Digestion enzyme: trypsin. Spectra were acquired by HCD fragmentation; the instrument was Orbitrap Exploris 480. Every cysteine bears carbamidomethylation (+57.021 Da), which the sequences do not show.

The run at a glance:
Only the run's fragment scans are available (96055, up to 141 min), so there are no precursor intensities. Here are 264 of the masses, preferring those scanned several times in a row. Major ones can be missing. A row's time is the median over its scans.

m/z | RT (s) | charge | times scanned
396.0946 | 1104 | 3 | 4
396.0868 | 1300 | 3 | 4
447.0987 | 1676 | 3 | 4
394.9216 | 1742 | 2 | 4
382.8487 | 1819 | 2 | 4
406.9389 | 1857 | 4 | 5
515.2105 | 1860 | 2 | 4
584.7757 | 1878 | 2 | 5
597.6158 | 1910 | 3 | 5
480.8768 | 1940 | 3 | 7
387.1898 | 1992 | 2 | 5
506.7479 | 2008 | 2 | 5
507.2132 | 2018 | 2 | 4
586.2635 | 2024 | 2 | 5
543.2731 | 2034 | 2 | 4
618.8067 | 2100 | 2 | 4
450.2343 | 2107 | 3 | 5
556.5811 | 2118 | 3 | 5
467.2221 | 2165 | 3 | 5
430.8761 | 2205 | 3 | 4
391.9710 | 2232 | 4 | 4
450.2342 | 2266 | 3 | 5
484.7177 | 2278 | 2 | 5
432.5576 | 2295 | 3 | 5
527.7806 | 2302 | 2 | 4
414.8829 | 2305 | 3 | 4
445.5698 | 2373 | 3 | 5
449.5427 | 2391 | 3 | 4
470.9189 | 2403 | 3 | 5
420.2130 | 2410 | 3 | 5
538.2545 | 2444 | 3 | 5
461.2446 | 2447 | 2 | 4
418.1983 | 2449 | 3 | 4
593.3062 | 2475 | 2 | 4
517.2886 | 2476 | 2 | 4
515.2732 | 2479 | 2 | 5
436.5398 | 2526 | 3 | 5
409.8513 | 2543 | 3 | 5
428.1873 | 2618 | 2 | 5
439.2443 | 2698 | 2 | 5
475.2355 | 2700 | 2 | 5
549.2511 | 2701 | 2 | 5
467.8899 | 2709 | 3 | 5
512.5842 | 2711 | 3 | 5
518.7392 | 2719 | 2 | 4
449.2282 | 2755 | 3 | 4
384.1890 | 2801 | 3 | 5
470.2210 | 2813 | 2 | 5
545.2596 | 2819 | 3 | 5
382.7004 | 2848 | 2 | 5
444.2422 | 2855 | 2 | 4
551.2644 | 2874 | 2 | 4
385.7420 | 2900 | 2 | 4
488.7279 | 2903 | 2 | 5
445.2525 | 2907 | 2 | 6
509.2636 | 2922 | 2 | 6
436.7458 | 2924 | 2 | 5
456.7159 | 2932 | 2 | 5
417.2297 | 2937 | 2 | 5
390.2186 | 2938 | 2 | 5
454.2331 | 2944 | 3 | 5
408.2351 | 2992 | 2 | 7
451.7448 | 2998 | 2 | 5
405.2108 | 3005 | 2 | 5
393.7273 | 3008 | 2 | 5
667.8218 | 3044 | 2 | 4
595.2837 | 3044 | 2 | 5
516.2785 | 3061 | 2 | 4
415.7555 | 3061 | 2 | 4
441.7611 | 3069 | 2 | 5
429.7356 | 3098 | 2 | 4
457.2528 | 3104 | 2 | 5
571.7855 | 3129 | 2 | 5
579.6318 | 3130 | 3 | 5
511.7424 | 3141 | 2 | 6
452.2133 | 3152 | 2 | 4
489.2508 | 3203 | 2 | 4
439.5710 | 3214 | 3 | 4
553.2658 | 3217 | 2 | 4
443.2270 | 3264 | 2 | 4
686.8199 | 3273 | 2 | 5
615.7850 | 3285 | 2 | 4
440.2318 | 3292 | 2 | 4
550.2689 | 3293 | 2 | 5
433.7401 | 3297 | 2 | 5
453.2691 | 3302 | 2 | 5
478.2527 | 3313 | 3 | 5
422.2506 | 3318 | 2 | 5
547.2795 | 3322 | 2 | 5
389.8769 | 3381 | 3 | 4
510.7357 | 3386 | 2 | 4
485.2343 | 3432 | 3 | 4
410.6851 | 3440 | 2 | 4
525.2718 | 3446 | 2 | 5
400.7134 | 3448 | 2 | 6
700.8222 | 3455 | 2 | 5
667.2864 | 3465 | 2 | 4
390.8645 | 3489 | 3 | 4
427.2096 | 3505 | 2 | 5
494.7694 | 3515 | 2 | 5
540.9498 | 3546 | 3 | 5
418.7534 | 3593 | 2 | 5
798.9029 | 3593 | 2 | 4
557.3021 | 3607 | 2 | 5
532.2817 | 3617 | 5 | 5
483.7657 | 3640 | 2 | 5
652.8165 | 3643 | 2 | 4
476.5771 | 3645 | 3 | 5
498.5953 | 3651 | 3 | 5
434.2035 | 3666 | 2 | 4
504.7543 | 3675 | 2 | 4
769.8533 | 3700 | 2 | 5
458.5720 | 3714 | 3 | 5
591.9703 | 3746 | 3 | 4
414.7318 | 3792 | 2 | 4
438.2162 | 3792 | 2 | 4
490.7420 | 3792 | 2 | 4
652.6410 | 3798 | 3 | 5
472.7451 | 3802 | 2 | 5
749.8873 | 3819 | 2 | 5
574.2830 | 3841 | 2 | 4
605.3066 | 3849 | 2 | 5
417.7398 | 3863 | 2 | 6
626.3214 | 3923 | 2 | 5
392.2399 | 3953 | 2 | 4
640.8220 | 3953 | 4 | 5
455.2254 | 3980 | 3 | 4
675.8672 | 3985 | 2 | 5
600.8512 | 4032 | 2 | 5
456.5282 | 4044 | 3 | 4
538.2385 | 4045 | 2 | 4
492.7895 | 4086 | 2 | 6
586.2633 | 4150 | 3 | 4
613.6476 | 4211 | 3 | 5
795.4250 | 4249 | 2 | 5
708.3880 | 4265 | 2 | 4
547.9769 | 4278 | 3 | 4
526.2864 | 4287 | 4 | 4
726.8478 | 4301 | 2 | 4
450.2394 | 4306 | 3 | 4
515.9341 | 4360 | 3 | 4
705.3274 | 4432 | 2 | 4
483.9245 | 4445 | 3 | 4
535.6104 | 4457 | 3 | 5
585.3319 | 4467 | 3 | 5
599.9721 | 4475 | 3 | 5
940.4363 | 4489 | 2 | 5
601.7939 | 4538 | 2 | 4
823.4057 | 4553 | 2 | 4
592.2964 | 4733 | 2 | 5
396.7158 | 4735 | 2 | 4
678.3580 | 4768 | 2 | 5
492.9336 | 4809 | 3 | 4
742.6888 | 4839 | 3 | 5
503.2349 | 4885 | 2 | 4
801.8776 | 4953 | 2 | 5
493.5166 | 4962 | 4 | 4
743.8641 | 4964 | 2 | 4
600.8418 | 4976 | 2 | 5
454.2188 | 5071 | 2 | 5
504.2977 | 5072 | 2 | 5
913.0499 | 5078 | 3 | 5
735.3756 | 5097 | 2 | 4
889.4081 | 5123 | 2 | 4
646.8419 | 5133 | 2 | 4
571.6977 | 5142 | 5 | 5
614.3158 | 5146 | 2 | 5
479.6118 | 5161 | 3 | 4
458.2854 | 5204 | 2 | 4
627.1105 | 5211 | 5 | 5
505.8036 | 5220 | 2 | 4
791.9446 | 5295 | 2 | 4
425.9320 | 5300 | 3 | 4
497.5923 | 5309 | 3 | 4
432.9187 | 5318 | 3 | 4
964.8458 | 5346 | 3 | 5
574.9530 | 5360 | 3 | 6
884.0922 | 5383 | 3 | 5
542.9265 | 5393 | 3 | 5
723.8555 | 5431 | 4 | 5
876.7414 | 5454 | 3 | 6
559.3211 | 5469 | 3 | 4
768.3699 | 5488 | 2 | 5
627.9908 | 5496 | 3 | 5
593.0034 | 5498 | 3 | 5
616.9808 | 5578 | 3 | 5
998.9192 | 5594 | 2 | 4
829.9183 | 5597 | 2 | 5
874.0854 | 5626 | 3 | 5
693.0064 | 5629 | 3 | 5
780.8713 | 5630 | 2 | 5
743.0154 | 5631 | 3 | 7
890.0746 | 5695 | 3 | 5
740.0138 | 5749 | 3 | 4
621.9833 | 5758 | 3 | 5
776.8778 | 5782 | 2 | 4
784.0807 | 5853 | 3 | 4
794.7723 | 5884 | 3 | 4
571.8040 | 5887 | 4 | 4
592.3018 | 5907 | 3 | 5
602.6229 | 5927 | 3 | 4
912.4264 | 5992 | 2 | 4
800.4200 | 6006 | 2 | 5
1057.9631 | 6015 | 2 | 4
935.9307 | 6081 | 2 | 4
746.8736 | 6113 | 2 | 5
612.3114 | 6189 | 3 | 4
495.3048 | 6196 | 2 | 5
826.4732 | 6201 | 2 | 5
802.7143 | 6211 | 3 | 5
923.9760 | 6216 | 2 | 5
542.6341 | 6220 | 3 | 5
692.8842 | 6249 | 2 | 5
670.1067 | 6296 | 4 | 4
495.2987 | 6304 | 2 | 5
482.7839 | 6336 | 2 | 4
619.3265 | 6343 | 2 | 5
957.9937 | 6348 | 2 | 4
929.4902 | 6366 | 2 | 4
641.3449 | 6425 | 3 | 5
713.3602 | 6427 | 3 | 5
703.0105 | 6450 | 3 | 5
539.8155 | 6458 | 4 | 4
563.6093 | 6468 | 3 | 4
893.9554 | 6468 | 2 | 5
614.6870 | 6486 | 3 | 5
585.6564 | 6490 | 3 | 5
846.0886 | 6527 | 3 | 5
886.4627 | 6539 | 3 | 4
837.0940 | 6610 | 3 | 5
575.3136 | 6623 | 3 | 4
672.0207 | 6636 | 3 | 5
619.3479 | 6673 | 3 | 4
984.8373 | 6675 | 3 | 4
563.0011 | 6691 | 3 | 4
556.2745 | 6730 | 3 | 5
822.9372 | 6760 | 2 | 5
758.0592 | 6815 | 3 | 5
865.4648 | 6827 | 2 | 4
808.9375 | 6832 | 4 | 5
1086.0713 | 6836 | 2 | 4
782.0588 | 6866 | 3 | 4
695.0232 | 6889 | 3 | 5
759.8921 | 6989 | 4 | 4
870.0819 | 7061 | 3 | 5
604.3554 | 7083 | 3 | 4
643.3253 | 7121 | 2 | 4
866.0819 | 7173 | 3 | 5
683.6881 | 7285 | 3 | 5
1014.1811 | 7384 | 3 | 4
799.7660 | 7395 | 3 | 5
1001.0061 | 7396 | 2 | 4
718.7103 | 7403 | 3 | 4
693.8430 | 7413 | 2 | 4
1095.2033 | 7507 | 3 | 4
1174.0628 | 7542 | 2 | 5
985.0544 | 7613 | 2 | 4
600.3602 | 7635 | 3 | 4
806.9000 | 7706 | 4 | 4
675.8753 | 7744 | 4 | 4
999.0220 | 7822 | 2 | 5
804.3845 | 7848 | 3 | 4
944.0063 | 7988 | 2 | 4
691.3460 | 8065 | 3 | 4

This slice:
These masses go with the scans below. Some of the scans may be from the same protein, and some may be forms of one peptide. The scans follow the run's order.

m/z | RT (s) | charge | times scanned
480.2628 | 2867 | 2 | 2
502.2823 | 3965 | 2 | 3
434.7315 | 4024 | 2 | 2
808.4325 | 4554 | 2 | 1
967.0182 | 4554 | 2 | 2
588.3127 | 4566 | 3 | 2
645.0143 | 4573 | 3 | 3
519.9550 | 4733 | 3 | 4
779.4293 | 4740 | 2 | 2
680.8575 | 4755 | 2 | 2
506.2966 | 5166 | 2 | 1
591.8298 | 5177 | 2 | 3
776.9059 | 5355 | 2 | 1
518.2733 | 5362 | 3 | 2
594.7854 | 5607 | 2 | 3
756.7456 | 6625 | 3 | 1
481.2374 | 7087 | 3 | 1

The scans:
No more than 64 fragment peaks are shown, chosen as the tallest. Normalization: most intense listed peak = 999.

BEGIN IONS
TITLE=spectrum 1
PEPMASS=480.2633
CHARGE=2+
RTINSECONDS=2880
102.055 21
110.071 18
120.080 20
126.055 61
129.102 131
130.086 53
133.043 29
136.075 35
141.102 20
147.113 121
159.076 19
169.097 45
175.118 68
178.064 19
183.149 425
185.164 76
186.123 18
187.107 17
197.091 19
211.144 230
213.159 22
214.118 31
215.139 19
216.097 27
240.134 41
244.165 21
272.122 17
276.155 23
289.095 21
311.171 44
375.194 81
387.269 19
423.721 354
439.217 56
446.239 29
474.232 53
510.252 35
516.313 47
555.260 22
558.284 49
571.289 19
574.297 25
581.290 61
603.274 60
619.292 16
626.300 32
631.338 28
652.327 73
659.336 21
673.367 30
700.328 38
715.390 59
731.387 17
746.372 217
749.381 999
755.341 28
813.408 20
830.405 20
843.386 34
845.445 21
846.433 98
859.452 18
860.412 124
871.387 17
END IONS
Interpretation: LPPAAAYEK - almost certain, 99%
Protein: Solute-binding component of ABC transporter (RL3350, Q1MDZ0, Rhizobium johnstonii)
Peak identities:
102.055: Imm-E
129.102: y1-H2O+
130.086: y1-NH3+
136.075: Imm-Y
141.102: internal PA-CO
147.113: y1+
169.097: internal PA
183.149: a2+
211.144: b2+
240.134: internal PAA
276.155: y2+
311.171: internal PAAA
375.194: y7++
423.721: y8++
439.217: y3+
474.232: internal PAAAY
510.252: y4+
571.289: internal PPAAAY
581.290: y5+
603.274: internal PAAAYE
652.327: y6+
749.381: y7+
813.408: b8+
846.433: y8+
Likely co-fragmented peptide: VNDDELVR, 2+, precursor 480.24. Ions: y1+ 175.118, b2+ 214.118, y3+ 387.269, y4+ 516.313, y5+ 631.338, y7+ 860.412

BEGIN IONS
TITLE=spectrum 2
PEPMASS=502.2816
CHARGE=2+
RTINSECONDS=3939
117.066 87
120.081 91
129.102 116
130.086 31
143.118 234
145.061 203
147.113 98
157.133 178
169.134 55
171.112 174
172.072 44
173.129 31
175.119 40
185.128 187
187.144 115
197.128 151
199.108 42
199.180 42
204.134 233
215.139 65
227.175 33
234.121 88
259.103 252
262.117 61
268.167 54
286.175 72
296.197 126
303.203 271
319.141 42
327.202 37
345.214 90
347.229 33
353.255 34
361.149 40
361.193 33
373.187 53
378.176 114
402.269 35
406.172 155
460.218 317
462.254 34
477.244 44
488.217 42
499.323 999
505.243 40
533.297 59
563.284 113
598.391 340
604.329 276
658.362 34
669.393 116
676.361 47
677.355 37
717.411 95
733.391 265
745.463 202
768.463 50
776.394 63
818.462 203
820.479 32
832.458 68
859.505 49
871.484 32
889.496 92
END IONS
Interpretation: SGNFVPVVGK - almost certain, 99%
Protein: Solute-binding component of ABC transporter (RL3350, Q1MDZ0, Rhizobium johnstonii)
Peak identities:
117.066: a2+
120.081: Imm-F
129.102: y1-H2O+
130.086: y1-NH3+
145.061: b2+
147.113: y1+
169.134: internal VP-CO
172.072: internal GN
197.128: internal VP
204.134: y2+
259.103: b3+
262.117: internal NF
286.175: y3-NH3+
296.197: internal VPV
303.203: y3+
319.141: internal GNF
378.176: a4+
402.269: y4+
406.172: b4+
477.244: a5+
488.217: b5-NH3+
499.323: y5+
505.243: b5+
598.391: y6+
745.463: y7+
859.505: y8+

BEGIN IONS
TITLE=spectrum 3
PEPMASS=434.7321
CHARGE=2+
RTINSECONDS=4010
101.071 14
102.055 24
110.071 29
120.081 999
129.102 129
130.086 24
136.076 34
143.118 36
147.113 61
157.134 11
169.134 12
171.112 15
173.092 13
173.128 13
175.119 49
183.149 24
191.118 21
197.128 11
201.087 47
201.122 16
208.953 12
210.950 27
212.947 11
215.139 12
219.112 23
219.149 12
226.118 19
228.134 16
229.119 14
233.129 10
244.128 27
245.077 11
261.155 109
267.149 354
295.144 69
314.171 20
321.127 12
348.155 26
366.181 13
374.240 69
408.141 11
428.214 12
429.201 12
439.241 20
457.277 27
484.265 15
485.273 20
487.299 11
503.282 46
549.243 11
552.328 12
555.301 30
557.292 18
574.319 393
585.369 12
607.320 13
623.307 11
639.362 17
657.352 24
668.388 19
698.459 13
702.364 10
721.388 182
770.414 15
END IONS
Interpretation: FFAELNK - almost certain, 99%
Protein: Solute-binding component of ABC transporter (RL3350, Q1MDZ0, Rhizobium johnstonii)
Peak identities:
102.055: Imm-E
120.081: Imm-F
129.102: y1-H2O+
130.086: y1-NH3+
147.113: y1+
173.092: internal AE-CO
191.118: internal FA-CO
201.087: internal AE
219.112: internal FA
228.134: internal LN
244.128: y2-NH3+
261.155: y2+
267.149: a2+
295.144: b2+
314.171: internal AEL
348.155: internal FAE
366.181: b3+
374.240: y3+
428.214: internal AELN
485.273: y4-H2O+
503.282: y4+
557.292: y5-NH3+
574.319: y5+
721.388: y6+

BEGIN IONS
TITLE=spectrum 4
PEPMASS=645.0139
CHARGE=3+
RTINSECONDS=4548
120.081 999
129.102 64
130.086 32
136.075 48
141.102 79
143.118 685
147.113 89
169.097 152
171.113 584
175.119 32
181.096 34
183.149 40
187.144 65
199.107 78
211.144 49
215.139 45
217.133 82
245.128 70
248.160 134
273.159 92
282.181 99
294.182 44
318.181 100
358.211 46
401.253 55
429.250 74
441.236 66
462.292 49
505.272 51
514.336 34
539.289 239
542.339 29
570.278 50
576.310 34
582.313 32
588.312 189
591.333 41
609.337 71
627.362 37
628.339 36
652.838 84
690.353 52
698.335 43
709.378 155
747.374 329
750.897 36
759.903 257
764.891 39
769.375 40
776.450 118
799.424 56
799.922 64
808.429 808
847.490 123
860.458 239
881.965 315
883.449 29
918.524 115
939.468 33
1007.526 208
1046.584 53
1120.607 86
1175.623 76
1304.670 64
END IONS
Interpretation: AVFPTLEEQAAGKETITK - almost certain, 99%
Protein: Solute-binding component of ABC transporter (RL3350, Q1MDZ0, Rhizobium johnstonii)
Peak identities:
120.081: Imm-F
129.102: y1-H2O+
130.086: y1-NH3+
143.118: a2+
147.113: y1+
171.113: b2+
181.096: internal PT-H2O
187.144: internal TL-CO
199.107: internal PT
215.139: internal TL
217.133: internal FP-CO
245.128: internal FP
248.160: y2+
318.181: b3+
441.236: internal PTLE
462.292: y4+
539.289: y15+++
570.278: internal PTLEE
588.312: y11++
591.333: y5+
652.838: y12++
698.335: internal PTLEEQ
709.378: y13++
750.897: y14-H2O++
759.903: y14++
776.450: y7+
799.424: y15-H2O++
799.922: y15-NH3++
808.429: y15++
847.490: y8+
881.965: y16++
918.524: y9+
1046.584: y10+
1175.623: y11+
1304.670: y12+
Likely co-fragmented peptide: APLFLGNAGTATR, 2+, precursor 644.85. Ions: b2+ 169.097, y1+ 175.119, b3+ 282.181, b4+ 429.250, y5+ 505.272, y6+ 576.310, y7+ 690.353, y8+ 747.374, y9+ 860.458, y10+ 1007.526, y11+ 1120.607

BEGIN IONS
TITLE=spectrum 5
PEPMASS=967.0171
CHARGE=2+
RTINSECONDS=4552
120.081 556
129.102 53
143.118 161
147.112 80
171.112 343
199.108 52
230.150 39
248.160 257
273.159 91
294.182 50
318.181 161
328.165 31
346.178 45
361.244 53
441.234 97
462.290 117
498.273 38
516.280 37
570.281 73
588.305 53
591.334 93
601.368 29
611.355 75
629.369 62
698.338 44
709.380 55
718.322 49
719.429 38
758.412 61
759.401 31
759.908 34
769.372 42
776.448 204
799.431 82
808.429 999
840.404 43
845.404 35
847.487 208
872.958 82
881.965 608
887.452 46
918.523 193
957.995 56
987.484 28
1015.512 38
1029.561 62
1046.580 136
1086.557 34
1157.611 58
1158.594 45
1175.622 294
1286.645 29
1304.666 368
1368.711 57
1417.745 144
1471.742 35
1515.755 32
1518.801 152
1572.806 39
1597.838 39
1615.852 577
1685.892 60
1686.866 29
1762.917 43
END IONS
The same neutral mass as scan 4, at another charge and at about the same time. Shared peaks include that scan's y9+, y10+, y11+, y12+, y13++, y14++, y15++ and y16++.
Interpretation: AVFPTLEEQAAGKETITK - almost certain, 99%
Protein: Solute-binding component of ABC transporter (RL3350, Q1MDZ0, Rhizobium johnstonii)
Peak identities:
120.081: Imm-F
129.102: y1-H2O+
143.118: a2+
147.112: y1+
171.112: b2+
199.108: internal PT
230.150: y2-H2O+
248.160: y2+
318.181: b3+
328.165: internal FPT-H2O
346.178: internal FPT
361.244: y3+
441.234: internal PTLE
462.290: y4+
498.273: b5-H2O+
516.280: b5+
591.334: y5+
601.368: a6+
611.355: b6-H2O+
629.369: b6+
698.338: internal PTLEEQ
709.380: y13++
719.429: y6+
758.412: b7+
759.908: y14++
776.448: y7+
799.431: y15-H2O++
808.429: y15++
847.487: y8+
872.958: y16-H2O++
881.965: y16++
887.452: b8+
918.523: y9+
1015.512: b9+
1029.561: y10-NH3+
1046.580: y10+
1086.557: b10+
1157.611: y11-H2O+
1158.594: y11-NH3+
1175.622: y11+
1286.645: y12-H2O+
1304.666: y12+
1417.745: y13+
1471.742: b14+
1518.801: y14+
1597.838: y15-H2O+
1615.852: y15+
1762.917: y16+

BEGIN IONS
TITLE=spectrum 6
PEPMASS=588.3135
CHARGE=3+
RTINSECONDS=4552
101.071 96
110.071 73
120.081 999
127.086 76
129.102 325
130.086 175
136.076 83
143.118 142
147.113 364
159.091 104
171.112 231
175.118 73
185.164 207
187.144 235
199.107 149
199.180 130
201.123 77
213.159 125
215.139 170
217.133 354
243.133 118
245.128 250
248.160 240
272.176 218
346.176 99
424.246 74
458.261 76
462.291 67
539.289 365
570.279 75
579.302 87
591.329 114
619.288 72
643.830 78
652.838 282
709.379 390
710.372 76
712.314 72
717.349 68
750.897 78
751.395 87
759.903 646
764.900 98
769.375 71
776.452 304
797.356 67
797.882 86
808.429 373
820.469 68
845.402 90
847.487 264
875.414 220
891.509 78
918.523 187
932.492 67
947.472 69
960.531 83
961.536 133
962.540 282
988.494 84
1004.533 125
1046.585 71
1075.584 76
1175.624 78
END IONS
Relative to scan 5, this peptide measures about 170.10 Da lighter. Shared peaks include scan 5's y7+, y8+, y9+, y10+, y11+, y13++, y14++ and y15++. Shifted by that mass: scan 5's b5+ to 346.176 (b3+ here), b8+ to 717.349 (b6+ here), b9+ to 845.402 (b7+ here).
Interpretation: FPTLEEQAAGKETITK - almost certain, 99%
Protein: Solute-binding component of ABC transporter (RL3350, Q1MDZ0, Rhizobium johnstonii)
Peak identities:
101.071: Imm-Q
120.081: Imm-F
129.102: y1-H2O+
130.086: y1-NH3+
147.113: y1+
171.112: internal PT-CO
187.144: internal TL-CO
199.107: internal PT
215.139: internal TL
217.133: a2+
243.133: internal LE
245.128: b2+
248.160: y2+
346.176: b3+
424.246: y8++
462.291: y4+
539.289: y15+++
570.279: internal PTLEE
591.329: y5+
643.830: y12-H2O++
652.838: y12++
709.379: y13++
717.349: b6+
750.897: y14-H2O++
751.395: y14-NH3++
759.903: y14++
776.452: y7+
808.429: y15++
845.402: b7+
847.487: y8+
918.523: y9+
1046.585: y10+
1175.624: y11+

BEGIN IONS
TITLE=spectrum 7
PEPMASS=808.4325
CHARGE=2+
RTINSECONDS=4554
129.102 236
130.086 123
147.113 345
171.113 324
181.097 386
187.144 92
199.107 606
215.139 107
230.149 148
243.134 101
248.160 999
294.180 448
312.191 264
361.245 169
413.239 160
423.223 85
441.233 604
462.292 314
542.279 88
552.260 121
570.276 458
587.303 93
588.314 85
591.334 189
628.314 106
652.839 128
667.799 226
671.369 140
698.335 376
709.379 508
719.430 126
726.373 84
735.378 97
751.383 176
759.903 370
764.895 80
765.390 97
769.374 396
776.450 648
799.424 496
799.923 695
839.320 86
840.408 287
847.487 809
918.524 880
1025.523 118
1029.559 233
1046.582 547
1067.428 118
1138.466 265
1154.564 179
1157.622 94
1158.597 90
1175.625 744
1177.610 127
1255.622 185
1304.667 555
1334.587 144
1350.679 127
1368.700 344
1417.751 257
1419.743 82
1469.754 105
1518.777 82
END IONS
Relative to scan 6, this peptide measures about 147.07 Da lighter. The peaks in common include that scan's y7+, y8+, y9+, y10+, y11+, y12++, y13++ and y14++. Shifted by that mass: that scan's b3+ to 199.107 (b2+ here), b6+ to 570.276 (b5+ here), b7+ to 698.335 (b6+ here).
Interpretation: PTLEEQAAGKETITK - almost certain, 99%
Protein: Solute-binding component of ABC transporter (RL3350, Q1MDZ0, Rhizobium johnstonii)
Peak identities:
129.102: y1-H2O+
130.086: y1-NH3+
147.113: y1+
171.113: a2+
181.097: b2-H2O+
187.144: internal TL-CO
199.107: b2+
215.139: internal TL
230.149: y2-H2O+
243.134: internal LE
248.160: y2+
294.180: b3-H2O+
312.191: b3+
361.245: y3+
413.239: a4+
423.223: b4-H2O+
441.233: b4+
462.292: y4+
542.279: a5+
552.260: b5-H2O+
570.276: b5+
588.314: y11++
591.334: y5+
628.314: b12++
652.839: y12++
698.335: b6+
709.379: y13++
719.430: y6+
726.373: b14-H2O++
735.378: b14++
751.383: y14-NH3++
759.903: y14++
769.374: b7+
776.450: y7+
799.424: prec-H2O++
799.923: prec-NH3++
840.408: b8+
847.487: y8+
918.524: y9+
1025.523: b10+
1029.559: y10-NH3+
1046.582: y10+
1154.564: b11+
1157.622: y11-H2O+
1158.597: y11-NH3+
1175.625: y11+
1255.622: b12+
1304.667: y12+
1350.679: b13-H2O+
1368.700: b13+
1417.751: y13+
1469.754: b14+

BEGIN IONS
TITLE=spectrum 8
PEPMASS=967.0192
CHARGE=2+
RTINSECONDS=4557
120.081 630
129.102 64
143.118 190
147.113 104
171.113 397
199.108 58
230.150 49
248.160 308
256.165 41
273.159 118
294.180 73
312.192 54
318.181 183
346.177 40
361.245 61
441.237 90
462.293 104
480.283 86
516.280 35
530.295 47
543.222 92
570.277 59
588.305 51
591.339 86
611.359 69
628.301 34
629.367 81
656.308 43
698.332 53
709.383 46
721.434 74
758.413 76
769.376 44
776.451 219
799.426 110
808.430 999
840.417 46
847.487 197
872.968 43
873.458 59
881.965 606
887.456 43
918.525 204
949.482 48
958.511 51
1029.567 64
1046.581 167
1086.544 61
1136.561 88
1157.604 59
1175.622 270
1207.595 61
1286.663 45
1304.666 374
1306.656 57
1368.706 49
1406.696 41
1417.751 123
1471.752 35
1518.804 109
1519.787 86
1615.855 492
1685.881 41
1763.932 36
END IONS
The same neutral mass as scan 4, at another charge and at about the same time. The peaks in common include scan 4's y8+, y9+, y10+, y11+, y12+, y13++, y15++ and y16++.
Interpretation: AVFPTLEEQAAGKETITK - almost certain, 99%
Protein: Solute-binding component of ABC transporter (RL3350, Q1MDZ0, Rhizobium johnstonii)
Peak identities:
120.081: Imm-F
129.102: y1-H2O+
143.118: a2+
147.113: y1+
171.113: b2+
199.108: internal PT
230.150: y2-H2O+
248.160: y2+
294.180: internal PTL-H2O
312.192: internal PTL
318.181: b3+
346.177: internal FPT
361.245: y3+
441.237: internal PTLE
462.293: y4+
516.280: b5+
570.277: internal PTLEE
591.339: y5+
611.359: b6-H2O+
629.367: b6+
698.332: internal PTLEEQ
709.383: y13++
758.413: b7+
776.451: y7+
799.426: y15-H2O++
808.430: y15++
847.487: y8+
872.968: y16-H2O++
873.458: y16-NH3++
881.965: y16++
887.456: b8+
918.525: y9+
958.511: prec-NH3++
1029.567: y10-NH3+
1046.581: y10+
1086.544: b10+
1175.622: y11+
1286.663: y12-H2O+
1304.666: y12+
1417.751: y13+
1471.752: b14+
1518.804: y14+
1615.855: y15+
1685.881: b16+
Likely co-fragmented peptide: LAALCAQAGGTEYVSGPAAK, 2+, precursor 967.98. Ions: b3+ 256.165, y6+ 530.295, y12+ 1136.561, y13+ 1207.595, y15+ 1406.696

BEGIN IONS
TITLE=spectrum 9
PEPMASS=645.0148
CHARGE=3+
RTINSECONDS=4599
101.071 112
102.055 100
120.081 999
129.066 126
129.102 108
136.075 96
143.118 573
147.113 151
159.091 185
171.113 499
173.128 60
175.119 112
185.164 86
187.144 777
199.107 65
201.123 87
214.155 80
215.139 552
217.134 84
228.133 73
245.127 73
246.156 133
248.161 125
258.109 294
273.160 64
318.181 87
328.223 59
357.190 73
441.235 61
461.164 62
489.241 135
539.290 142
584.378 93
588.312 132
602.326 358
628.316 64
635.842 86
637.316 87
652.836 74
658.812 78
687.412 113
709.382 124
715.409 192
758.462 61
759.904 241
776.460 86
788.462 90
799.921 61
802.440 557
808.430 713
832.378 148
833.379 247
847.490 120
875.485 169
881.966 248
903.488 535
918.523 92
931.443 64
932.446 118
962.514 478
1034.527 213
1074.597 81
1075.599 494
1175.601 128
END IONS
Same neutral mass as scan 8, in a different charge state. Recurring here: that scan's b3+, y1+, y2+, y8+, y9+, y13++, y15++ and y16++.
Interpretation: AVFPTLEEQAAGKETITK - almost certain, 99%
Protein: Solute-binding component of ABC transporter (RL3350, Q1MDZ0, Rhizobium johnstonii)
Peak identities:
101.071: Imm-Q
102.055: Imm-E
120.081: Imm-F
129.102: y1-H2O+
143.118: a2+
147.113: y1+
171.113: b2+
248.161: y2+
318.181: b3+
441.235: internal PTLE
539.290: y15+++
588.312: y11++
652.836: y12++
709.382: y13++
759.904: y14++
799.921: y15-NH3++
808.430: y15++
847.490: y8+
881.966: y16++
918.523: y9+
Likely co-fragmented peptide: TIISSTGGIALEK, 2+, precursor 645.37. Ions: b2+ 215.139, b3+ 328.223, y9+ 875.485, y10+ 962.514, y11+ 1075.599

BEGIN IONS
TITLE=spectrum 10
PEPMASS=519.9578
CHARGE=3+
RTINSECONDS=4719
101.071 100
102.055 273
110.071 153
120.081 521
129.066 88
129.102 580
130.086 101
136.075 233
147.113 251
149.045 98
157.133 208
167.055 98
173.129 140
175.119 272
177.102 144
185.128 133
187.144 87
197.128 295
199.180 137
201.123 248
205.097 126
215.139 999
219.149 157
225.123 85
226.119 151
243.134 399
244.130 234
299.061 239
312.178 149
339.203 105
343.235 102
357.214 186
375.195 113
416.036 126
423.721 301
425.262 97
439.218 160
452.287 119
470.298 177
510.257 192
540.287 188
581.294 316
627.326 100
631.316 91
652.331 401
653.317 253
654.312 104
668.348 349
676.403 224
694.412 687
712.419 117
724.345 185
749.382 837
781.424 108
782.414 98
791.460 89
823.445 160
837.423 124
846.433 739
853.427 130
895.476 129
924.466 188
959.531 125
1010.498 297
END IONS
Against scan 1, the neutral mass is about 598.34 Da heavier. Recurring here: scan 1's y3+, y4+, y5+, y6+, y7+, y7++, y8+ and y8++.
Interpretation: ELLDKLPPAAAYEK - almost certain, 99%
Protein: Solute-binding component of ABC transporter (RL3350, Q1MDZ0, Rhizobium johnstonii)
Peak identities:
102.055: a1+
129.102: y1-H2O+
130.086: y1-NH3+
136.075: Imm-Y
147.113: y1+
215.139: a2+
225.123: b2-H2O+
243.134: b2+
244.130: internal DK
357.214: internal LDK
375.195: y7++
423.721: y8++
439.218: y3+
470.298: internal LLDK
510.257: y4+
581.294: y5+
652.331: y6+
694.412: b6-H2O+
712.419: b6+
749.382: y7+
791.460: b7-H2O+
846.433: y8+
Likely co-fragmented peptide: IEGFVDNIQDIHR, 3+, precursor 519.26. Ions: y1+ 175.119, y2+ 312.178, y3+ 425.262, y4+ 540.287, y5+ 668.348, y7+ 895.476, y8+ 1010.498

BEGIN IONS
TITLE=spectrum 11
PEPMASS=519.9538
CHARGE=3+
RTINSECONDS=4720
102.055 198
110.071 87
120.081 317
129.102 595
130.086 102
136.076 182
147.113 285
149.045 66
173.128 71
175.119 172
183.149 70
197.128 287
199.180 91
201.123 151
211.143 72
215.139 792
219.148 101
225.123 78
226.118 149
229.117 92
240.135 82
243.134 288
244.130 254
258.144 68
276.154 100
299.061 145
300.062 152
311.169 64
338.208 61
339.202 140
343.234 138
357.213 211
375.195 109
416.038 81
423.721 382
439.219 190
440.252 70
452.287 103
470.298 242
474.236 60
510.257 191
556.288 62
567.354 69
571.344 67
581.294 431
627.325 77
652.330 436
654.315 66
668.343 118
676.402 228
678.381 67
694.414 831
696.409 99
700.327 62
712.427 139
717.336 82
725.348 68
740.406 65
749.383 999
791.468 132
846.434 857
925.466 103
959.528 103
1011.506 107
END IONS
The same precursor as scan 10 and at about the same time. The peaks in common include that scan's y3+, y4+, y5+, y6+, y7+, y7++, y8+ and y8++.
Interpretation: ELLDKLPPAAAYEK - almost certain, 99%
Protein: Solute-binding component of ABC transporter (RL3350, Q1MDZ0, Rhizobium johnstonii)
Peak identities:
102.055: a1+
129.102: y1-H2O+
130.086: y1-NH3+
136.076: Imm-Y
147.113: y1+
183.149: internal LP-CO
201.123: internal LD-CO
211.143: internal LP
215.139: a2+
225.123: b2-H2O+
229.117: internal LD
240.135: internal PAA
243.134: b2+
244.130: internal DK
258.144: y2-H2O+
276.154: y2+
311.169: internal PAAA
338.208: b3-H2O+
357.213: internal LDK
375.195: y7++
423.721: y8++
439.219: y3+
470.298: internal LLDK
474.236: internal PAAAY
510.257: y4+
581.294: y5+
652.330: y6+
694.414: b6-H2O+
712.427: b6+
749.383: y7+
791.468: b7-H2O+
846.434: y8+
959.528: y9+

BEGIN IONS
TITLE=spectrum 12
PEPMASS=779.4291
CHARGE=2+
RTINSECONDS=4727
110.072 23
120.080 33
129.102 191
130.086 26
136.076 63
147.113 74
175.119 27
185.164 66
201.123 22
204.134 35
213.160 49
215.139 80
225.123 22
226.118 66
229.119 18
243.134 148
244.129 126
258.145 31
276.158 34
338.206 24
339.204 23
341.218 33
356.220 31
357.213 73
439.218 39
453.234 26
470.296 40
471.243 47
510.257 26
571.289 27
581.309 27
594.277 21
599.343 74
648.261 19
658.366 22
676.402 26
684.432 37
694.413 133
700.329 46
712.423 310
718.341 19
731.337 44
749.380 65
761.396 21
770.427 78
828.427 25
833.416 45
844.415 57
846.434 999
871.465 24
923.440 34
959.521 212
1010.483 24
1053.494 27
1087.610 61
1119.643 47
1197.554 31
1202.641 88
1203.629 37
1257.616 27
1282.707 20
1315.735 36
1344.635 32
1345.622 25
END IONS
The same neutral mass as scan 11, at another charge and at about the same time. Shared peaks include scan 11's b6+, y1+, y2+, y3+, y4+, y7+, y8+ and y9+.
Interpretation: ELLDKLPPAAAYEK - almost certain, 99%
Protein: Solute-binding component of ABC transporter (RL3350, Q1MDZ0, Rhizobium johnstonii)
Peak identities:
129.102: y1-H2O+
130.086: y1-NH3+
136.076: Imm-Y
147.113: y1+
201.123: internal LD-CO
215.139: a2+
225.123: b2-H2O+
229.119: internal LD
243.134: b2+
244.129: internal DK
258.145: y2-H2O+
276.158: y2+
338.206: b3-H2O+
356.220: b3+
357.213: internal LDK
439.218: y3+
453.234: b4-H2O+
470.296: internal LLDK
471.243: b4+
510.257: y4+
571.289: internal PPAAAY
599.343: b5+
658.366: y12++
684.432: a6+
694.413: b6-H2O+
712.423: b6+
749.380: y7+
770.427: prec-H2O++
828.427: y8-H2O+
846.434: y8+
959.521: y9+
1087.610: y10+
1119.643: b11+
1202.641: y11+
1282.707: b12+
1315.735: y12+

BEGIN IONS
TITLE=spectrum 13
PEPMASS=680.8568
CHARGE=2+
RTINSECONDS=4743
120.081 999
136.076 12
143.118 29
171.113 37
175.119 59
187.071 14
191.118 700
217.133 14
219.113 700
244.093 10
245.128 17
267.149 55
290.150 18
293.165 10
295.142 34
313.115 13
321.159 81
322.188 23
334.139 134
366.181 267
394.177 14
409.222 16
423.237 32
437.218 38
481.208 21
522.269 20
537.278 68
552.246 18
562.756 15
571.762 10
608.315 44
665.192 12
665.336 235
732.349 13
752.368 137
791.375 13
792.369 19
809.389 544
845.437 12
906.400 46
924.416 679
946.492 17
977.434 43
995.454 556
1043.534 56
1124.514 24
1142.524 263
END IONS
Compared with scan 5, this peptide measures about 572.32 Da lighter. Recurring here: scan 5's b2+. Shifted by that mass, divided by the ion's charge: that scan's y12+ to 732.349 (y7+ here), y13+ to 845.437 (y8+ here), y14+ to 946.492 (y9+ here), y15+ to 1043.534 (y10+ here), y15++ to 522.269 (y10++ here).
Interpretation: AVFPTLEEQAAGK - highly likely, 90%
Protein: Solute-binding component of ABC transporter (RL3350, Q1MDZ0, Rhizobium johnstonii)
Peak identities:
120.081: Imm-F
143.118: a2+
171.113: b2+
522.269: y10++
732.349: y7+
845.437: y8+
946.492: y9+
1043.534: y10+
Likely co-fragmented peptide: AFFADGSGANTFR, 2+, precursor 680.82. Ions: y1+ 175.119, b2+ 219.113, y2+ 322.188, b3+ 366.181, y3+ 423.237, b4+ 437.218, y4+ 537.278, b5+ 552.246, y5+ 608.315, y6+ 665.336, y7+ 752.368, y8+ 809.389, y9+ 924.416, y10+ 995.454, y11+ 1142.524

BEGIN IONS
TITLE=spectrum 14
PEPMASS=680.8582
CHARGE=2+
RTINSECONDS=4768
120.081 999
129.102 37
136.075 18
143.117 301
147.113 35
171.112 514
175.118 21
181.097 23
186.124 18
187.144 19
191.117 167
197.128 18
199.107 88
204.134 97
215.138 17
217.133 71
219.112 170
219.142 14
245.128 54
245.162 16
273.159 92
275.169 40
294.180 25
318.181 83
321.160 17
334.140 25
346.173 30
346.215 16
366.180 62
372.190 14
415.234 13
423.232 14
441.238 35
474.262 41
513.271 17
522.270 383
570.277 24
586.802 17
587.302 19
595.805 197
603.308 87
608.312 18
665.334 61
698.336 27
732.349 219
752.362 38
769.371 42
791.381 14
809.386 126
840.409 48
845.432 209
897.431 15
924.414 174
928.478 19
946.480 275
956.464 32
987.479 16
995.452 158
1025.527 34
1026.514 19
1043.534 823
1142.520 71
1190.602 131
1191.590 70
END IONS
Same precursor as scan 13 and at about the same time. The peaks in common include that scan's b2+, y7+, y8+, y9+, y10+ and y10++.
Interpretation: AVFPTLEEQAAGK - almost certain, 99%
Protein: Solute-binding component of ABC transporter (RL3350, Q1MDZ0, Rhizobium johnstonii)
Peak identities:
120.081: Imm-F
129.102: y1-H2O+
143.117: a2+
147.113: y1+
171.112: b2+
181.097: internal PT-H2O
186.124: y2-H2O+
187.144: internal TL-CO
197.128: internal TL-H2O
199.107: internal PT
204.134: y2+
215.138: internal TL
217.133: internal FP-CO
245.128: internal FP
275.169: y3+
318.181: b3+
346.173: internal FPT
415.234: b4+
474.262: y5+
522.270: y10++
570.277: internal PTLEE
586.802: y11-H2O++
587.302: y11-H2O++ isotope
595.805: y11++
603.308: y6+
698.336: internal PTLEEQ
732.349: y7+
845.432: y8+
928.478: y9-H2O+
946.480: y9+
1025.527: y10-H2O+
1026.514: y10-NH3+
1043.534: y10+
1190.602: y11+
Likely co-fragmented peptide: AFFADGSGANTFR, 2+, precursor 680.82. Ions: y1+ 175.118, b2+ 219.112, b3+ 366.180, y3+ 423.232, y5+ 608.312, y6+ 665.334, y7+ 752.362, y8+ 809.386, y9+ 924.414, y10+ 995.452, y11+ 1142.520

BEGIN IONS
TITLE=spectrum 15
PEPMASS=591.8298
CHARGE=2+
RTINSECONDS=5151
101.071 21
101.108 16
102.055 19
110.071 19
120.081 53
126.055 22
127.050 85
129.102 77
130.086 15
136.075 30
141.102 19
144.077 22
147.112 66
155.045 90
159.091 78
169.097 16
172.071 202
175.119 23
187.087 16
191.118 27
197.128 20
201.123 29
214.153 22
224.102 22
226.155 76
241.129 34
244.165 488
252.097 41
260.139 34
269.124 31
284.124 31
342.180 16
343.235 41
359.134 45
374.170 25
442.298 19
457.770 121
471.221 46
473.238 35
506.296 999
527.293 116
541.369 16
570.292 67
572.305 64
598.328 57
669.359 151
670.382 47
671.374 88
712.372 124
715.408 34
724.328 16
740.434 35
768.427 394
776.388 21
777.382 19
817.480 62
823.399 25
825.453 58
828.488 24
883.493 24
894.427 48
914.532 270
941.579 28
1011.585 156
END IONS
Interpretation: GNPPFEVVVPK - almost certain, 99%
Protein: Solute-binding component of ABC transporter (RL3350, Q1MDZ0, Rhizobium johnstonii)
Peak identities:
101.108: Imm-K
102.055: Imm-E
120.081: Imm-F
129.102: y1-H2O+
130.086: y1-NH3+
144.077: a2+
147.112: y1+
155.045: b2-NH3+
172.071: b2+
197.128: internal VP
226.155: y2-H2O+
241.129: a3+
244.165: y2+
252.097: b3-NH3+
269.124: b3+
342.180: internal PPF
343.235: y3+
374.170: internal PFE
442.298: y4+
457.770: y8++
471.221: internal PPFE
473.238: internal PFEV
506.296: y9++
541.369: y5+
570.292: internal PPFEV
572.305: internal PFEVV
669.359: internal PPFEVV
671.374: internal PFEVVV
724.328: b7-NH3+
817.480: y7+
823.399: b8-NH3+
914.532: y8+
1011.585: y9+
Likely co-fragmented peptide: DGWLNAPPGTR, 2+, precursor 592.30. Ions: y1+ 175.119, b3+ 359.134, y5+ 527.293, y6+ 598.328, y7+ 712.372, y8+ 825.453

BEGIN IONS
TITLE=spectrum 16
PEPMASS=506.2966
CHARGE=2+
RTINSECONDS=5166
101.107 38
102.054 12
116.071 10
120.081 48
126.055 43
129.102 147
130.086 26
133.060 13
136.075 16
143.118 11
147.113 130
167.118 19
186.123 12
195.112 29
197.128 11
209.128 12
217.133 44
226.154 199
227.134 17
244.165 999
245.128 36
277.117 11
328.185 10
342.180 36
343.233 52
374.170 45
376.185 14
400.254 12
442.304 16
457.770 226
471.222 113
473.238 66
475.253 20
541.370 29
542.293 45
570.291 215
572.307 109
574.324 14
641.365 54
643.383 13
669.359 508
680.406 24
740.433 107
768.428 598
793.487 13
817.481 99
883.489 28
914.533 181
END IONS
Compared with scan 15, the neutral mass is about 171.07 Da lighter. Shared peaks include that scan's y1+, y2+, y3+, y4+, y5+, y7+, y8+ and y8++.
Interpretation: PPFEVVVPK - almost certain, 99%
Protein: Solute-binding component of ABC transporter (RL3350, Q1MDZ0, Rhizobium johnstonii)
Peak identities:
101.107: Imm-K
102.054: Imm-E
120.081: Imm-F
129.102: y1-H2O+
130.086: y1-NH3+
147.113: y1+
167.118: a2+
195.112: b2+
197.128: internal VP
217.133: internal PF-CO
226.154: y2-H2O+
244.165: y2+
245.128: internal PF
277.117: internal FE
328.185: internal EVV
342.180: b3+
343.233: y3+
374.170: internal PFE
376.185: internal FEV
442.304: y4+
457.770: y8++
471.222: b4+
473.238: internal PFEV
475.253: internal FEVV
541.370: y5+
542.293: a5+
570.291: b5+
572.307: internal PFEVV
641.365: a6+
669.359: b6+
740.433: a7+
768.428: b7+
817.481: y7+
914.533: y8+

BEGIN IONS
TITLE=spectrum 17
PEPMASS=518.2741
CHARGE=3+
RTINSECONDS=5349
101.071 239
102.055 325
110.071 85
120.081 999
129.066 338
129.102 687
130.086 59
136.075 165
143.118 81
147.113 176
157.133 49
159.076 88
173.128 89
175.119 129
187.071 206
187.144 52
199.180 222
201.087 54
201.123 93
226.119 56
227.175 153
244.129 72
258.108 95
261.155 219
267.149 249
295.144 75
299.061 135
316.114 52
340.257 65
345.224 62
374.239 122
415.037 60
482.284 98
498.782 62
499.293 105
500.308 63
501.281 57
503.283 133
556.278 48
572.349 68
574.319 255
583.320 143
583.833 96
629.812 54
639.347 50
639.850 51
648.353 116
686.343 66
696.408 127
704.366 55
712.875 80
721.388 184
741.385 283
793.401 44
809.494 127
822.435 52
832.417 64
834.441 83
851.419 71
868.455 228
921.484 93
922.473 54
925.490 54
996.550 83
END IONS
Against scan 3, the neutral mass is about 684.35 Da heavier. Recurring here: that scan's y1+, y2+, y3+, y4+, y5+ and y6+.
Interpretation: AGEEGLKFFAELNK - almost certain, 99%
Protein: Solute-binding component of ABC transporter (RL3350, Q1MDZ0, Rhizobium johnstonii)
Peak identities:
101.071: a2+
102.055: Imm-E
120.081: Imm-F
129.066: b2+
129.102: y1-H2O+
130.086: y1-NH3+
147.113: y1+
159.076: internal GE-CO
187.071: internal GE
201.087: internal AE
244.129: y2-NH3+
258.108: b3+
261.155: y2+
267.149: internal FF-CO
295.144: internal FF
316.114: internal GEE
374.239: y3+
498.782: y8++
503.283: y4+
574.319: y5+
583.833: y10++
639.347: y11-H2O++
639.850: y11-H2O++ isotope
648.353: y11++
704.366: y6-NH3+
712.875: y12++
721.388: y6+
741.385: y13++
832.417: b8+
868.455: y7+
996.550: y8+

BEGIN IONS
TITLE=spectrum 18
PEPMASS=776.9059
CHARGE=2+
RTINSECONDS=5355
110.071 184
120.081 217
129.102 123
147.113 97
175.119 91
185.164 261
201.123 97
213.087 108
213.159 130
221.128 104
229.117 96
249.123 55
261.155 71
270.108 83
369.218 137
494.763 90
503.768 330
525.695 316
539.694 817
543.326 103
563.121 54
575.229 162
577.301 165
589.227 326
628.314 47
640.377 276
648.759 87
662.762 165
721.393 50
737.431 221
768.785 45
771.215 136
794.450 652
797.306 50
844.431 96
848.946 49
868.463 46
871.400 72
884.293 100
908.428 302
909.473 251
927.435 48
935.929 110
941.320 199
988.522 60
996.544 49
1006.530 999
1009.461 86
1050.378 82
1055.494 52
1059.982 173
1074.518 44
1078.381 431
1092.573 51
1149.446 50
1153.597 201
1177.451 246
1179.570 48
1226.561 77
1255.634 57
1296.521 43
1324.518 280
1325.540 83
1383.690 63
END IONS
Same neutral mass as scan 17, at another charge and at about the same time. The peaks in common include scan 17's y1+, y2+, y6+, y7+ and y8+.
Interpretation: AGEEGLKFFAELNK - highly likely, 90%
Protein: Solute-binding component of ABC transporter (RL3350, Q1MDZ0, Rhizobium johnstonii)
Peak identities:
120.081: Imm-F
129.102: y1-H2O+
147.113: y1+
261.155: y2+
721.393: y6+
868.463: y7+
996.544: y8+
1179.570: b11+

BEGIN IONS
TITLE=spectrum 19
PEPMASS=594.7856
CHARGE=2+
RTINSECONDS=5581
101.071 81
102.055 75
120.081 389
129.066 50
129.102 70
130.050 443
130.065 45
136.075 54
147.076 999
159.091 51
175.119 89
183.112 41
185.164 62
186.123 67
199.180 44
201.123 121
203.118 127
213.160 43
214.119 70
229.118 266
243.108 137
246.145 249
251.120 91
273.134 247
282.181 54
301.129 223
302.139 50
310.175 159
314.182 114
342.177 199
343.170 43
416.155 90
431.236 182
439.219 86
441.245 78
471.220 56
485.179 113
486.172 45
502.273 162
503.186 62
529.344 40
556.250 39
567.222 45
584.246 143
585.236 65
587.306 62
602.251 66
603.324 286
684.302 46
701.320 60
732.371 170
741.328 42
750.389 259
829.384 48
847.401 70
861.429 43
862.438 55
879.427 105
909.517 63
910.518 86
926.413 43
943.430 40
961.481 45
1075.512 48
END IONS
Interpretation: NWDSVVGANVQ - almost certain, 99%
Protein: Solute-binding component of ABC transporter (RL3350, Q1MDZ0, Rhizobium johnstonii)
Peak identities:
101.071: Imm-Q
129.066: y1-H2O+
130.050: y1-NH3+
147.076: y1+
159.091: Imm-W
186.123: internal NV-CO
214.119: internal NV
229.118: y2-NH3+
243.108: internal GAN
246.145: y2+
273.134: a2+
301.129: b2+
342.177: y3-H2O+
416.155: b3+
471.220: y5-NH3+
485.179: b4-H2O+
503.186: b4+
584.246: b5-H2O+
585.236: b5-NH3+
587.306: y6+
602.251: b5+
684.302: b6-NH3+
701.320: b6+
741.328: b7-NH3+
829.384: b8+
926.413: b9-NH3+
943.430: b9+

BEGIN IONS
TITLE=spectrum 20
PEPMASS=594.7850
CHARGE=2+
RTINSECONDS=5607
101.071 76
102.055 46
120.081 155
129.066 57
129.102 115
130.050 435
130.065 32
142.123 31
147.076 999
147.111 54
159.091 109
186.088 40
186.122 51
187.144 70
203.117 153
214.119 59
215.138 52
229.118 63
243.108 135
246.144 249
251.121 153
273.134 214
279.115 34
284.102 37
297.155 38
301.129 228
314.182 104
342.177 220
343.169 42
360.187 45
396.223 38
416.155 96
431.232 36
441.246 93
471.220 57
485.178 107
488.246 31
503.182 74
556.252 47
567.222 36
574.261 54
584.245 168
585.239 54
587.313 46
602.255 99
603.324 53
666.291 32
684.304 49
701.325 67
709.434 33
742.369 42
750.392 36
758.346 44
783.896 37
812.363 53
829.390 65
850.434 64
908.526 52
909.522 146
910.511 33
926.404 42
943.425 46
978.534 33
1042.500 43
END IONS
Same precursor as scan 19 and at about the same time. Shared peaks include that scan's b3+, b5+, b6+, b8+, b9+, y1+, y2+ and y6+.
Interpretation: NWDSVVGANVQ - almost certain, 99%
Protein: Solute-binding component of ABC transporter (RL3350, Q1MDZ0, Rhizobium johnstonii)
Peak identities:
101.071: Imm-Q
129.066: y1-H2O+
130.050: y1-NH3+
147.076: y1+
159.091: Imm-W
186.088: internal AN
186.122: internal NV-CO
214.119: internal NV
229.118: y2-NH3+
243.108: internal GAN
246.144: y2+
273.134: a2+
284.102: b2-NH3+
301.129: b2+
342.177: y3-H2O+
360.187: y3+
416.155: b3+
471.220: y5-NH3+
485.178: b4-H2O+
488.246: y5+
574.261: a5+
584.245: b5-H2O+
587.313: y6+
602.255: b5+
684.304: b6-NH3+
701.325: b6+
758.346: b7+
812.363: b8-NH3+
829.390: b8+
926.404: b9-NH3+
943.425: b9+
1042.500: b10+

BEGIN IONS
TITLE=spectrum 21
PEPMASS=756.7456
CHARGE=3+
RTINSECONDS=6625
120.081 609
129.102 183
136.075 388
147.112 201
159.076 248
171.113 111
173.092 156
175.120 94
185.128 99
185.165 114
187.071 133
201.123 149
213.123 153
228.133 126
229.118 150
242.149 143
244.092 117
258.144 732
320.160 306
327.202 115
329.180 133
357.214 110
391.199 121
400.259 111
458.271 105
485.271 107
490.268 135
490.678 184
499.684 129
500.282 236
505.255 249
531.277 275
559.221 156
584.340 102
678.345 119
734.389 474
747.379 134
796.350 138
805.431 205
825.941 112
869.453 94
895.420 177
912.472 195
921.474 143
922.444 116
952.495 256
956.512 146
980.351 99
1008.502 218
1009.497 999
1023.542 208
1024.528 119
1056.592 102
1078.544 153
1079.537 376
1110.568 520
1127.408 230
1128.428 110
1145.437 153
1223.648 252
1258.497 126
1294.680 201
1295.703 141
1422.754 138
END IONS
Interpretation: TGVVAGVYVQAISAFAPHPNAAK - almost certain, 99%
Protein: Solute-binding component of ABC transporter (RL3350, Q1MDZ0, Rhizobium johnstonii)
Peak identities:
120.081: Imm-F
129.102: y1-H2O+
136.075: Imm-Y
147.112: y1+
159.076: b2+
171.113: internal VA
185.128: internal AI
201.123: y2-NH3+
228.133: internal VQ
258.144: b3+
320.160: internal GVY
327.202: internal GVVA
357.214: b4+
391.199: internal YVQ
485.271: b6+
490.268: internal VYVQ
500.282: y5+
584.340: b7+
734.389: y7+
805.431: y8+
912.472: y18-NH3++
952.495: y9+
956.512: y19++
1023.542: y10+
1110.568: y11+
1223.648: y12+
1294.680: y13+
1422.754: y14+

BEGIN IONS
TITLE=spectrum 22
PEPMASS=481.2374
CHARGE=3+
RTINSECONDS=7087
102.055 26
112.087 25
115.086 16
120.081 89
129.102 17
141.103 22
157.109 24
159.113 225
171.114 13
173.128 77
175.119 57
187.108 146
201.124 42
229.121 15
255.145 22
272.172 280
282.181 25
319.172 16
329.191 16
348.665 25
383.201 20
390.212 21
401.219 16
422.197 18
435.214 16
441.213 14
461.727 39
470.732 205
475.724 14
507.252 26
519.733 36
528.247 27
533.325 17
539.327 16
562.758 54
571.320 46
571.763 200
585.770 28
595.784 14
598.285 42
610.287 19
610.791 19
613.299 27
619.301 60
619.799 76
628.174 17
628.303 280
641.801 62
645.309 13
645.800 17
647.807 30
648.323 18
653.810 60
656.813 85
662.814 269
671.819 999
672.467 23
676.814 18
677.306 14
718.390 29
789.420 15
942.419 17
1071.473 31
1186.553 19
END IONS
Interpretation: VSITYRYDDGPR - more likely than not, 80%
Protein: Uncharacterized protein (HB770_11805, A0A7G6RJH5, Rhizobium leguminosarum), if the peptide is right
Peak identities:
112.087: Imm-R-NH3
157.109: y1-H2O+
159.113: a2+
173.128: internal SI-CO
175.119: y1+
187.108: b2+
201.124: internal SI
255.145: y2-NH3+
272.172: y2+
282.181: b3-H2O+
329.191: y3+
562.758: y9-H2O++
571.763: y9++
585.770: b10++
619.301: y10-H2O++
619.799: y10-NH3++
628.303: y10++
662.814: y11-H2O++
671.819: y11++

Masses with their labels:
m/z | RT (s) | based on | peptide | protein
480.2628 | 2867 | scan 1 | LPPAAAYEK | Solute-binding component of ABC transporter (Q1MDZ0)
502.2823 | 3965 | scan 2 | SGNFVPVVGK | Solute-binding component of ABC transporter (Q1MDZ0)
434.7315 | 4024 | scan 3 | FFAELNK | Solute-binding component of ABC transporter (Q1MDZ0)
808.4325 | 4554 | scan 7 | PTLEEQAAGKETITK | Solute-binding component of ABC transporter (Q1MDZ0)
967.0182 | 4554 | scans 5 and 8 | AVFPTLEEQAAGKETITK | Solute-binding component of ABC transporter (Q1MDZ0)
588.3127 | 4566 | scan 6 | FPTLEEQAAGKETITK | Solute-binding component of ABC transporter (Q1MDZ0)
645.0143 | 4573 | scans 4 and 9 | AVFPTLEEQAAGKETITK | Solute-binding component of ABC transporter (Q1MDZ0)
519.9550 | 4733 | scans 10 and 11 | ELLDKLPPAAAYEK | Solute-binding component of ABC transporter (Q1MDZ0)
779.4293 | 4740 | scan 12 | ELLDKLPPAAAYEK | Solute-binding component of ABC transporter (Q1MDZ0)
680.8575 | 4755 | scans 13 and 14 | AVFPTLEEQAAGK | Solute-binding component of ABC transporter (Q1MDZ0)
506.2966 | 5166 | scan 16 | PPFEVVVPK | Solute-binding component of ABC transporter (Q1MDZ0)
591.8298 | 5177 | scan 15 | GNPPFEVVVPK | Solute-binding component of ABC transporter (Q1MDZ0)
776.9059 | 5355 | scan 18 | AGEEGLKFFAELNK | Solute-binding component of ABC transporter (Q1MDZ0)
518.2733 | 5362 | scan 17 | AGEEGLKFFAELNK | Solute-binding component of ABC transporter (Q1MDZ0)
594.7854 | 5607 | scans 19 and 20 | NWDSVVGANVQ | Solute-binding component of ABC transporter (Q1MDZ0)
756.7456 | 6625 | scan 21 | TGVVAGVYVQAISAFAPHPNAAK | Solute-binding component of ABC transporter (Q1MDZ0)
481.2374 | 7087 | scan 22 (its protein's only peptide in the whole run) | VSITYRYDDGPR (uncertain) | Uncharacterized protein (A0A7G6RJH5), if the peptide is right (rests on one peptide)

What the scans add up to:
- Scans 1, 2, 3, 4, 5, 6, 7, 8, 9, 10, 11, 12, 13, 14, 15, 16, 17, 18, 19, 20 and 21: 13 peptides of Solute-binding component of ABC transporter (RL3350, Q1MDZ0, Rhizobium johnstonii). These scans cover residues 204-227, 255-288 and 325-367 of its 367 residues.